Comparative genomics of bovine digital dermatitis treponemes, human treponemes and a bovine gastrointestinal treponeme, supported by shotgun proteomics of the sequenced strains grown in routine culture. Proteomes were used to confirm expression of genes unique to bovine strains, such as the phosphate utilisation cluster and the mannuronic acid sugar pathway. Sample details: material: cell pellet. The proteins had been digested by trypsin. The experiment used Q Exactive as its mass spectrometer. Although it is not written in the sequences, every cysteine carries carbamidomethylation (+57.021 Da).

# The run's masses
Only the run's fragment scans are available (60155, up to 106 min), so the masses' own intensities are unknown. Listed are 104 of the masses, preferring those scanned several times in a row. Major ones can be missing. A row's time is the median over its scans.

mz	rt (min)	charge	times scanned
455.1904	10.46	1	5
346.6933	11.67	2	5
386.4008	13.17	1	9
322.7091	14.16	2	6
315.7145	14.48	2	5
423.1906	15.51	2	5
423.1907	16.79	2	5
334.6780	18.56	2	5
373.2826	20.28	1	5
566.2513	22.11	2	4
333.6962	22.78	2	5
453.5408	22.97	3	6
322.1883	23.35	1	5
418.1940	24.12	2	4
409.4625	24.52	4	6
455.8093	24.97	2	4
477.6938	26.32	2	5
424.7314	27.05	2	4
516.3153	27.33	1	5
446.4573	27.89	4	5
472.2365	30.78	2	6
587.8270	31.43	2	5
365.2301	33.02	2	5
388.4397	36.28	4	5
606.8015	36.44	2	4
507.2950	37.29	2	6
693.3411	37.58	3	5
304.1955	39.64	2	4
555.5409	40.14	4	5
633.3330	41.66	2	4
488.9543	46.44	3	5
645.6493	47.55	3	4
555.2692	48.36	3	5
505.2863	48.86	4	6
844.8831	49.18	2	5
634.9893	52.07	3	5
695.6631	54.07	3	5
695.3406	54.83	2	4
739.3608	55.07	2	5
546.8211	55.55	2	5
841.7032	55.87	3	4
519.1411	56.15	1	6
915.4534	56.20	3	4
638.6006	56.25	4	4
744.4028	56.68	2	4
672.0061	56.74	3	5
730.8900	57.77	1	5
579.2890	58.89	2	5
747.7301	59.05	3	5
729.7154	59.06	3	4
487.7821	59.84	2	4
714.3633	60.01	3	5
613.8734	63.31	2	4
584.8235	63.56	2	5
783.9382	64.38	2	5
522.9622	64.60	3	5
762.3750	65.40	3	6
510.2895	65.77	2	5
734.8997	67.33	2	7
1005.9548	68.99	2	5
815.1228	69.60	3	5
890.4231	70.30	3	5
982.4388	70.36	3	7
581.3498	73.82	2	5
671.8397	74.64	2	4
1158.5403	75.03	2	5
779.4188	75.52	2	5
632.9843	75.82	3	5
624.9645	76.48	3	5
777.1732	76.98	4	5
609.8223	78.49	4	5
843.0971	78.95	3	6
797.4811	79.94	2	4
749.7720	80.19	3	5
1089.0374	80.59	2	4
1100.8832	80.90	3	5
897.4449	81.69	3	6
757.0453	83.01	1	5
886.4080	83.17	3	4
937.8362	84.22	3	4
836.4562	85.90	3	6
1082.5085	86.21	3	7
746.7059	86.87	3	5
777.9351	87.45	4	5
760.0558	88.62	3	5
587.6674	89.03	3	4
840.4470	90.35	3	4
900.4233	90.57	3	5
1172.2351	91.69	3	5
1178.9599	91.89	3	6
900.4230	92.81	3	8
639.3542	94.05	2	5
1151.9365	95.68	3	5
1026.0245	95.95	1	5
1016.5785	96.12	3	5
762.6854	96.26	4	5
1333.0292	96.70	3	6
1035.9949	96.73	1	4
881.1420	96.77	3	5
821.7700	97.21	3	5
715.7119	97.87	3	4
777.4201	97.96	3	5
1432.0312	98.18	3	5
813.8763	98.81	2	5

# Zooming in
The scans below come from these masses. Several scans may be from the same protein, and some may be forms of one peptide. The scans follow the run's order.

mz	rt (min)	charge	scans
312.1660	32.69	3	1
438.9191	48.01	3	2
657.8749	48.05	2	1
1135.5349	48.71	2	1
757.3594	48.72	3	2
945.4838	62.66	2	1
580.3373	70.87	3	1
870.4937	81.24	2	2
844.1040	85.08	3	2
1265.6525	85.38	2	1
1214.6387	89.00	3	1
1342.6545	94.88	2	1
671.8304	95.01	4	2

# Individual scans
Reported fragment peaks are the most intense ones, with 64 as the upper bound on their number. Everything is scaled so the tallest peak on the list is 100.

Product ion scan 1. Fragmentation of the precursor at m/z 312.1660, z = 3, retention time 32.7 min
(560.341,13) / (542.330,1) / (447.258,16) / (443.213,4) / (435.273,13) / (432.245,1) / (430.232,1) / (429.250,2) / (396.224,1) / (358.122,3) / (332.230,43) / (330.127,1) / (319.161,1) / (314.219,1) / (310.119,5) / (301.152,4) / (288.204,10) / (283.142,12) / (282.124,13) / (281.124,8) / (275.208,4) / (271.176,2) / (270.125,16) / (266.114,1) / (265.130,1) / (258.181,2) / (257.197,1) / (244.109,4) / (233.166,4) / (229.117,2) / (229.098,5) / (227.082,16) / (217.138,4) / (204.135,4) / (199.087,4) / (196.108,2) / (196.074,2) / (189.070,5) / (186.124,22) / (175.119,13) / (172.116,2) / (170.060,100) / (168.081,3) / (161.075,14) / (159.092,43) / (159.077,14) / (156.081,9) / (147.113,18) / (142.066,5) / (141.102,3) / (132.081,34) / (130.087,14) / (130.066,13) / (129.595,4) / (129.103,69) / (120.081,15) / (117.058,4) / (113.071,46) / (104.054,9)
Peak labels:
* 104.054 = M immonium
* 129.103 = y1-H2O+
* 129.595 = y2-NH3++
* 130.087 = y1-NH3+
* 147.113 = y1+
* 159.092 = W immonium
* 244.109 = b2+
* 257.197 = y2-H2O+
* 258.181 = y2-NH3+
* 275.208 = y2+
* 301.152 = internal DGK
* 314.219 = y3-H2O+
* 332.230 = y3+
* 429.250 = y4-H2O+
* 430.232 = y4-NH3+
* 447.258 = y4+
* 542.330 = y5-H2O+
* 560.341 = y5+
Best match: WGMLDGKK [0.99]

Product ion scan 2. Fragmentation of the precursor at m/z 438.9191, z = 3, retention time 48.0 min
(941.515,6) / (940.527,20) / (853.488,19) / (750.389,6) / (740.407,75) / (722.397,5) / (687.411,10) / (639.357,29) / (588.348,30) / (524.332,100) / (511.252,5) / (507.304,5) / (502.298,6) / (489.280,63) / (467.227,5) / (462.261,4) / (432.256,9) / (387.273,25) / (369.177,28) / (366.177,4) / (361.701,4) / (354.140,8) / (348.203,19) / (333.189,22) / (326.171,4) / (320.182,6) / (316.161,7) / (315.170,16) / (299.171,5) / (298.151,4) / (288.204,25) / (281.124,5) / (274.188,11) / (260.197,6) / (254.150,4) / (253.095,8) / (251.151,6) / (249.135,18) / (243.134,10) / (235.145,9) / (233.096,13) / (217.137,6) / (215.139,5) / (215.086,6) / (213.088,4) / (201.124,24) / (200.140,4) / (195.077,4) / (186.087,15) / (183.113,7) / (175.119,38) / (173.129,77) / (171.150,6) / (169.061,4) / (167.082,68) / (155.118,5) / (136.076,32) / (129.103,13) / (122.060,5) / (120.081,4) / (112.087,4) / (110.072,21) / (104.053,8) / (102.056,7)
Peak labels:
* 102.056 = E immonium
* 112.087 = R-NH3 immonium
* 169.061 = b2-NH3+
* 175.119 = y1+
* 186.087 = b2+
* 299.171 = b3+
* 316.161 = y3-NH3+
* 333.189 = y3+
* 432.256 = y4+
* 489.280 = y5+
* 511.252 = b5-H2O+
* 588.348 = y6+
* 687.411 = y7+
Best match: ANIETVVVGVGTR [0.99]
Another precursor seems to contribute: EMLSLTDHLVR, charge 3, m/z 438.57; its peaks: y2+ 274.188, y3+ 387.273, y4+ 524.332, y5+ 639.357, y6+ 740.407, y7+ 853.488, y8+ 940.527

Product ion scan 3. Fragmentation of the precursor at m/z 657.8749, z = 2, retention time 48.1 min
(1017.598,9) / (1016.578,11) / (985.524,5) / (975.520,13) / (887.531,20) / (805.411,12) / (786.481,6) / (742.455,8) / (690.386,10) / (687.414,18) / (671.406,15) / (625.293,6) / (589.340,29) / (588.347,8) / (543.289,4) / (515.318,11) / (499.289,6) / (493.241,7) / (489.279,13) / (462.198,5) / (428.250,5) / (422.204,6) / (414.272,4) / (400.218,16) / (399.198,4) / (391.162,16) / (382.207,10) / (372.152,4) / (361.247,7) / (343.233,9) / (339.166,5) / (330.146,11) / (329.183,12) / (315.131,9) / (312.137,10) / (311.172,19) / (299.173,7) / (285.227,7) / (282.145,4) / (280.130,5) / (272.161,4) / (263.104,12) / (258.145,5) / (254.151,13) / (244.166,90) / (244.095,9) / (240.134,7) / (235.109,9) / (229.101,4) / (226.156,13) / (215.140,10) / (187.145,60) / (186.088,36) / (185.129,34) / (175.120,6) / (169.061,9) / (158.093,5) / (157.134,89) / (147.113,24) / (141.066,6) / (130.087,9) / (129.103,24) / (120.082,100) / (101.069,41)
The same neutral mass as scan 2, at another charge and at about the same time. The peaks in common include that scan's b2+, b3+, y1+, y5+, y6+ and y7+.
Peak labels:
* 158.093 = a2+
* 169.061 = b2-NH3+
* 175.120 = y1+
* 186.088 = b2+
* 282.145 = b3-NH3+
* 299.173 = b3+
* 489.279 = y5+
* 588.347 = y6+
* 687.414 = y7+
* 786.481 = y8+
* 887.531 = y9+
* 1016.578 = y10+
Best match: ANIETVVVGVGTR [0.90]
Another precursor seems to contribute: AIFDQAGVTAVPK, charge 2, m/z 658.87; its peaks: y1+ 147.113, b2+ 185.129, y2+ 244.166, y3+ 343.233, y4+ 414.272, y5+ 515.318, y7+ 671.406

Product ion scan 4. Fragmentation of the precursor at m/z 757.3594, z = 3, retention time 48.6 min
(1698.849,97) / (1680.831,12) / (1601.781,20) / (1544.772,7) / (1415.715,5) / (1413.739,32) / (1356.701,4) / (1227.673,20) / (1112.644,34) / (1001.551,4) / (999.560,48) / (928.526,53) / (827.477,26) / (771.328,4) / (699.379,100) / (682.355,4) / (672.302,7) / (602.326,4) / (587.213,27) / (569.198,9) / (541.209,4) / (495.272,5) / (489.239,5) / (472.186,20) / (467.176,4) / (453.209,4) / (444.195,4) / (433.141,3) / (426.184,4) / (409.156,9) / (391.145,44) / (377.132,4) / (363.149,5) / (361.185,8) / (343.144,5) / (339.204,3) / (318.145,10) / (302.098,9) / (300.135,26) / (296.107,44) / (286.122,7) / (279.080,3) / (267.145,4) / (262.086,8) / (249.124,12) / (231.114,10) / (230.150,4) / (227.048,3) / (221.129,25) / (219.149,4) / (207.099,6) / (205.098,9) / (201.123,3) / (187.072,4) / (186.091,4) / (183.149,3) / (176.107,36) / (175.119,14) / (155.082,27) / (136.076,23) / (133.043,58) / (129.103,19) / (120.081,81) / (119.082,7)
Peak labels:
* 120.081 = F immonium
* 133.043 = C(cam) immonium
* 136.076 = Y immonium
* 155.082 = internal PG
* 175.119 = y1+
* 187.072 = internal GE
* 221.129 = a2+
* 230.150 = internal TK
* 231.114 = b2-H2O+
* 249.124 = b2+
* 262.086 = internal TC
* 286.122 = internal PGM
* 302.098 = internal GED
* 318.145 = internal YPG
* 339.204 = internal PLQ
* 343.144 = internal PGMG
* 361.185 = y3+
* 391.145 = b3-H2O+
* 409.156 = b3+
* 433.141 = internal MGED
* 472.186 = internal PGMGE
* 489.239 = y4+
* 587.213 = internal PGMGED
* 602.326 = y5+
* 682.355 = y6-NH3+
* 699.379 = y6+
* 827.477 = y7+
* 928.526 = y8+
* 999.560 = y9+
* 1112.644 = y10+
* 1227.673 = y11+
* 1356.701 = y12+
* 1413.739 = y13+
* 1544.772 = y14+
* 1601.781 = y15+
* 1680.831 = y16-H2O+
* 1698.849 = y16+
Best match: FTCYPGMGEDLATKPLQGER [0.99]

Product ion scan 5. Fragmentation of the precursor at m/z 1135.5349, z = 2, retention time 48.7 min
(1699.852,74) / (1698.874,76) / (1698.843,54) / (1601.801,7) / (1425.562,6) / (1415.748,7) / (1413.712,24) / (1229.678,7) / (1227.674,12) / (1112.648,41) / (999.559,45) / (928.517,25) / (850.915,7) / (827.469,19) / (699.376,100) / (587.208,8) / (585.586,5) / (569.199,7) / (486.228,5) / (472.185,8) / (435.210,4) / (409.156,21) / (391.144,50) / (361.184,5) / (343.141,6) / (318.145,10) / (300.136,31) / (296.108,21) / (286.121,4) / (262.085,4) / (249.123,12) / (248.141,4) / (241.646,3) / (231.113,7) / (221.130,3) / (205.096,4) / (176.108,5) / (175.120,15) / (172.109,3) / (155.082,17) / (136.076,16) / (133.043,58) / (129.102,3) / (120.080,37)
Same neutral mass as scan 4, in a different charge state and at about the same time. The peaks in common include scan 4's y7+, y8+, y9+, y10+, y11+, y13+, y15+ and y16+.
Peak labels:
* 120.080 = F immonium
* 133.043 = C(cam) immonium
* 136.076 = Y immonium
* 155.082 = internal PG
* 175.120 = y1+
* 221.130 = a2+
* 231.113 = b2-H2O+
* 249.123 = b2+
* 262.085 = internal TC
* 286.121 = internal PGM
* 318.145 = internal YPG
* 361.184 = y3+
* 391.144 = b3-H2O+
* 409.156 = b3+
* 472.185 = internal PGMGE
* 699.376 = y6+
* 827.469 = y7+
* 928.517 = y8+
* 999.559 = y9+
* 1112.648 = y10+
* 1227.674 = y11+
* 1413.712 = y13+
* 1425.562 = b13-H2O+
* 1601.801 = y15+
* 1698.843 = y16+
* 1699.852 = y16+ M+1
Best match: FTCYPGMGEDLATKPLQGER [0.99]

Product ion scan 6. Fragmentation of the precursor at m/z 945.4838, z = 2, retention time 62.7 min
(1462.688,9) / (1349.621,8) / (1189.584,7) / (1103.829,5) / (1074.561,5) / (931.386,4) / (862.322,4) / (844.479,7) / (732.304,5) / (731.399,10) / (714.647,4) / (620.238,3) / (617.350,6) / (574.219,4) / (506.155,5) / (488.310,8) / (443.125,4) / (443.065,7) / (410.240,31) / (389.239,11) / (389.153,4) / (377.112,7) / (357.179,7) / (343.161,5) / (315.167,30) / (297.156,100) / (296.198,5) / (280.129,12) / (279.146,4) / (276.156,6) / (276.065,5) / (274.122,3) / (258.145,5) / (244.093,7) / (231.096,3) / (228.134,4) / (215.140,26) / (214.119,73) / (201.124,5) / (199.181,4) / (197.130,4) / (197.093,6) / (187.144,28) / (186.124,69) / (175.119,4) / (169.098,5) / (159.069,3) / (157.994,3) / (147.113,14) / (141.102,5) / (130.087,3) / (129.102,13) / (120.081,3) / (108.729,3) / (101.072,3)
Peak labels:
* 129.102 = y1-H2O+
* 130.087 = y1-NH3+
* 147.113 = y1+
* 186.124 = a2+
* 187.144 = internal TI-CO
* 197.093 = b2-NH3+
* 197.130 = internal TI-H2O
* 201.124 = internal VT
* 214.119 = b2+
* 215.140 = internal TI
* 228.134 = internal LN
* 231.096 = internal TE
* 244.093 = internal NE
* 258.145 = y2-H2O+
* 274.122 = internal IC
* 276.065 = internal CD
* 276.156 = y2+
* 297.156 = b3-H2O+
* 315.167 = b3+
* 343.161 = internal NEV
* 357.179 = internal ELN
* 377.112 = internal CDT
* 389.239 = y3+
* 410.240 = b4-H2O+
* 488.310 = y4+
* 506.155 = internal CDTE
* 617.350 = y5+
* 731.399 = y6+
* 844.479 = y7+
* 1074.561 = y9+
* 1189.584 = y10+
* 1349.621 = y11+
* 1462.688 = y12+
Best match: NVTIICDTELNEVLEK [0.99]

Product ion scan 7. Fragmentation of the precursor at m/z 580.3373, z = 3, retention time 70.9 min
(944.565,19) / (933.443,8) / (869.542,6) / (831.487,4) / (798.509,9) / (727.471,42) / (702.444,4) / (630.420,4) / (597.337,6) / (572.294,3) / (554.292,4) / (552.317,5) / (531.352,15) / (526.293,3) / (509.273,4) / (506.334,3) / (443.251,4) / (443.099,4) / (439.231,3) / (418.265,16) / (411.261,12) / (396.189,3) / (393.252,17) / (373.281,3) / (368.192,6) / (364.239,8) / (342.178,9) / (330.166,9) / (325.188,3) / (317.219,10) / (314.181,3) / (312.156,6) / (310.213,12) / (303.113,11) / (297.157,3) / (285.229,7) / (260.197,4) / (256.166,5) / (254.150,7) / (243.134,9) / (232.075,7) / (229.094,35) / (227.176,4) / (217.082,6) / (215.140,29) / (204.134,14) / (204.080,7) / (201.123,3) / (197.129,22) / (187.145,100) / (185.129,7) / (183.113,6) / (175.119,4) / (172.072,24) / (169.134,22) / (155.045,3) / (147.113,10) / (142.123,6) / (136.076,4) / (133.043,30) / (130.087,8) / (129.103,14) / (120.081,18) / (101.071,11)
Peak labels:
* 129.103 = y1-H2O+
* 130.087 = y1-NH3+
* 133.043 = C(cam) immonium
* 147.113 = y1+
* 155.045 = b2-NH3+
* 172.072 = b2+
* 201.123 = y4-NH3++
* 204.134 = y2+
* 229.094 = b3+
* 256.166 = internal IAA
* 303.113 = internal CAA
* 310.213 = internal PVL
* 314.181 = a4+
* 317.219 = y3+
* 342.178 = b4+
* 364.239 = y7++
* 411.261 = internal PVLT
* 418.265 = y4+
* 509.273 = b6-NH3+
* 526.293 = b6+
* 531.352 = y5+
* 597.337 = b7+
* 630.420 = y6+
* 727.471 = y7+
* 798.509 = y8+
* 869.542 = y9+
Best match: NGGIIAAICAAPVLTLGK [0.99]
Another precursor seems to contribute: TILELSELIK, charge 2, m/z 579.85; its peaks: b2+ 215.140, y2+ 260.197, y3+ 373.281, y6+ 702.444, y7+ 831.487, y8+ 944.565

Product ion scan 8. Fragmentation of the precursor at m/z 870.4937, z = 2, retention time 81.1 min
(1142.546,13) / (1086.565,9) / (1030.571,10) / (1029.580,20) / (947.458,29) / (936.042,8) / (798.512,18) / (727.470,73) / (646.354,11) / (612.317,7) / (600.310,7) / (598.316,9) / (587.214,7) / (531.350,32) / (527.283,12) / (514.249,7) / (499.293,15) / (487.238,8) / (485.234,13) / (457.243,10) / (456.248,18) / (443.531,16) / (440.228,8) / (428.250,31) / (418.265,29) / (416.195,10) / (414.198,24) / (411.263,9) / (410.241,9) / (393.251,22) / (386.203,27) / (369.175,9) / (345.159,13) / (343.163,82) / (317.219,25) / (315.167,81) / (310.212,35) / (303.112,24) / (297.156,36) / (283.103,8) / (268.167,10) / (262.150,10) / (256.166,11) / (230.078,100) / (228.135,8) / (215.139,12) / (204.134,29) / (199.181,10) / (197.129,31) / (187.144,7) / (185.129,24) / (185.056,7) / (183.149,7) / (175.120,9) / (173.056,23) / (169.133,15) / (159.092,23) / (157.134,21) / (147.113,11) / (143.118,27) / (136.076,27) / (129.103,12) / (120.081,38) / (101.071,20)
Compared with scan 7, this peptide measures about 0.98 Da heavier. Recurring here: that scan's y1+, y2+, y3+, y4+, y5+, y7+ and y8+. Shifted by that mass: that scan's b2+ to 173.056, b3+ to 230.078, b4+ to 343.163, b6+ to 527.283, b7+ to 598.316.
Peak labels:
* 129.103 = y1-H2O+
* 147.113 = y1+
* 173.056 = b2+
* 204.134 = y2+
* 228.135 = internal GGI
* 230.078 = b3+
* 256.166 = internal IAA
* 268.167 = internal APV
* 303.112 = internal CAA
* 310.212 = internal PVL
* 315.167 = a4+
* 317.219 = y3+
* 343.163 = b4+
* 345.159 = internal AIC
* 411.263 = internal PVLT
* 416.195 = internal AAIC
* 418.265 = y4+
* 428.250 = a5+
* 456.248 = b5+
* 527.283 = b6+
* 531.350 = y5+
* 598.316 = b7+
* 727.470 = y7+
* 798.512 = y8+
* 1029.580 = y10+
Best match: N[Deamidated]GGIIAAICAAPVLTLGK [0.98]

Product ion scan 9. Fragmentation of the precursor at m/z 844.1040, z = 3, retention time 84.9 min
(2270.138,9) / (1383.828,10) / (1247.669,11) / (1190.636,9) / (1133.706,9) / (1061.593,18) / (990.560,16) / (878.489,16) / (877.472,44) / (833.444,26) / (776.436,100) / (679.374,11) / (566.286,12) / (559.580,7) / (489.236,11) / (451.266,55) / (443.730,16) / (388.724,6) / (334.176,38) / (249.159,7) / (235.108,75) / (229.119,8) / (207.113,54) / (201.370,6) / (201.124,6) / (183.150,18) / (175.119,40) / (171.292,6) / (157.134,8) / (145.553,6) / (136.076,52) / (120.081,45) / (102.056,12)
Peak labels:
* 102.056 = E immonium
* 120.081 = F immonium
* 136.076 = Y immonium
* 175.119 = y1+
* 201.124 = internal EV-CO
* 207.113 = a2+
* 229.119 = internal EV
* 235.108 = b2+
* 334.176 = b3+
* 388.724 = y6++
* 451.266 = y3+
* 489.236 = internal PIDY
* 566.286 = y4+
* 679.374 = y5+
* 776.436 = y6+
* 877.472 = y7+
* 990.560 = y8+
* 1061.593 = y9+
* 1190.636 = y10+
Best match: AYVFIANGFEEVEAITPIDYLR [0.99]

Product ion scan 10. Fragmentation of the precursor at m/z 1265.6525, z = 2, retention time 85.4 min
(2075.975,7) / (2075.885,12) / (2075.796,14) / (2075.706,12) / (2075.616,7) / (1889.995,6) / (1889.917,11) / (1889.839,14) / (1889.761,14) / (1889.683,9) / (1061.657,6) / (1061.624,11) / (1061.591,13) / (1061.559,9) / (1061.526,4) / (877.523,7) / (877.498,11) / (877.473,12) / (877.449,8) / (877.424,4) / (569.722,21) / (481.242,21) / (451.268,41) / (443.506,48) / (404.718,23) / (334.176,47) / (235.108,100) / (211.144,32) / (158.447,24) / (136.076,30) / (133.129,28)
Same neutral mass as scan 9, in a different charge state and at about the same time. Shared peaks include that scan's b2+, b3+, y3+, y7+ and y9+.
Peak labels:
* 136.076 = Y immonium
* 211.144 = internal PI
* 235.108 = b2+
* 334.176 = b3+
* 451.268 = y3+
* 481.242 = b4+
* 877.473 = y7+
* 1061.591 = y9+
Best match: AYVFIANGFEEVEAITPIDYLR [0.90]

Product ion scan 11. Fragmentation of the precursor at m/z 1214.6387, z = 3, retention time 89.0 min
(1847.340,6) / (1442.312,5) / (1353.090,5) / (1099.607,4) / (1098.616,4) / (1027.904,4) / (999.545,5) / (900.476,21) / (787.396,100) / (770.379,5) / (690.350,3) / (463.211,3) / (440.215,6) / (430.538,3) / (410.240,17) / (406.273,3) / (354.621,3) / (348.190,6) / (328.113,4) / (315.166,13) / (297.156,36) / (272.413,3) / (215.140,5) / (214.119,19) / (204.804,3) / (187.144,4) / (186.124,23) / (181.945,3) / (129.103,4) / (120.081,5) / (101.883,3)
Peak labels:
* 129.103 = y1-H2O+
* 186.124 = a2+
* 187.144 = internal TI-CO
* 214.119 = b2+
* 215.140 = internal TI
* 297.156 = b3-H2O+
* 315.166 = b3+
* 348.190 = y3+
* 410.240 = b4-H2O+
* 440.215 = internal PGGLD
* 463.211 = y4+
* 690.350 = y7+
* 770.379 = y8-NH3+
* 787.396 = y8+
* 900.476 = y9+
* 999.545 = y10+
* 1098.616 = y11+
Best match: NVTIICDTELNEVLEKTDETLLVVLPGGLDNSK [0.90]

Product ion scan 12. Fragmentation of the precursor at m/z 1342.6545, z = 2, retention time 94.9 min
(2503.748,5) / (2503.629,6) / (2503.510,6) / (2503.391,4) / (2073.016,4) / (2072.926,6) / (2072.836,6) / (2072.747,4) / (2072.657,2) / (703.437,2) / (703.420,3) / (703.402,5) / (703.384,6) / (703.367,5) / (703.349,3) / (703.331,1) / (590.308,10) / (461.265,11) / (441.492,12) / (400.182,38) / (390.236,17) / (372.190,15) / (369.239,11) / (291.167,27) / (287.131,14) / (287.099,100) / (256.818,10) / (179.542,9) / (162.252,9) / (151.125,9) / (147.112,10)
Peak labels:
* 147.112 = y1+
* 287.099 = b3+
* 291.167 = y3+
* 372.190 = a4+
* 390.236 = y4+
* 400.182 = b4+
* 461.265 = y5+
* 590.308 = y6+
* 703.402 = y7+
Best match: DGNIITGCGAGAAEEFSFALIEAVSGK [0.90]

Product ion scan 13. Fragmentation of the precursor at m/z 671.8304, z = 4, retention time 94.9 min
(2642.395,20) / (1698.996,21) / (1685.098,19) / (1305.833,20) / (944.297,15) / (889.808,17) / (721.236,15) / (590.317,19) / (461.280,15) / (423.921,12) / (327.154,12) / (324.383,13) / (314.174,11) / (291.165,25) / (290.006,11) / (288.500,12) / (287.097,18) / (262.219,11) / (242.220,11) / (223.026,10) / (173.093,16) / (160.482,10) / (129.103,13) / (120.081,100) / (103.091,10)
Same neutral mass as scan 12, at another charge and at about the same time. Recurring here: scan 12's b3+, y3+ and y6+.
Peak labels:
* 120.081 = F immonium
* 129.103 = y1-H2O+
* 287.097 = b3+
* 291.165 = y3+
* 461.280 = y5+
* 590.317 = y6+
Best match: DGNIITGCGAGAAEEFSFALIEAVSGK [0.60]; or another sequence or form [0.40]

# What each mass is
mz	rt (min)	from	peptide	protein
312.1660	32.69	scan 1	WGMLDGKK	DJ-1/PfpI family protein (A0AAE6IWM4)
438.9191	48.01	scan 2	ANIETVVVGVGTR	DJ-1/PfpI family protein (A0AAE6IWM4)
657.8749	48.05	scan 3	ANIETVVVGVGTR	DJ-1/PfpI family protein (A0AAE6IWM4)
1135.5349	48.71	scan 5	FTCYPGMGEDLATKPLQGER	DJ-1/PfpI family protein (A0AAE6IWM4)
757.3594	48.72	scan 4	FTCYPGMGEDLATKPLQGER	DJ-1/PfpI family protein (A0AAE6IWM4)
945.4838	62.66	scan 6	NVTIICDTELNEVLEK	DJ-1/PfpI family protein (A0AAE6IWM4)
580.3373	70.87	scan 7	NGGIIAAICAAPVLTLGK	DJ-1/PfpI family protein (A0AAE6IWM4)
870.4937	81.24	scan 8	N[Deamidated]GGIIAAICAAPVLTLGK	DJ-1/PfpI family protein (A0AAE6IWM4)
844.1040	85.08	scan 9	AYVFIANGFEEVEAITPIDYLR	DJ-1/PfpI family protein (A0AAE6IWM4)
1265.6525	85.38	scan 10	AYVFIANGFEEVEAITPIDYLR	DJ-1/PfpI family protein (A0AAE6IWM4)
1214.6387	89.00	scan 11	NVTIICDTELNEVLEKTDETLLVVLPGGLDNSK	DJ-1/PfpI family protein (A0AAE6IWM4)
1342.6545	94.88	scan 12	DGNIITGCGAGAAEEFSFALIEAVSGK	DJ-1/PfpI family protein (A0AAE6IWM4)
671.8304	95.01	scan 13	DGNIITGCGAGAAEEFSFALIEAVSGK (uncertain)	DJ-1/PfpI family protein (A0AAE6IWM4), if the peptide is right

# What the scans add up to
- Scans 1, 2, 3, 4, 5, 6, 7, 8, 9, 10, 11 and 12: 8 peptides of DJ-1/PfpI family protein (FUT82_01105, A0AAE6IWM4, Treponema phagedenis). These scans cover residues 9-30, 32-44, 51-83, 101-146 and 150-176 of its 189 residues. Scan 13 may belong here too.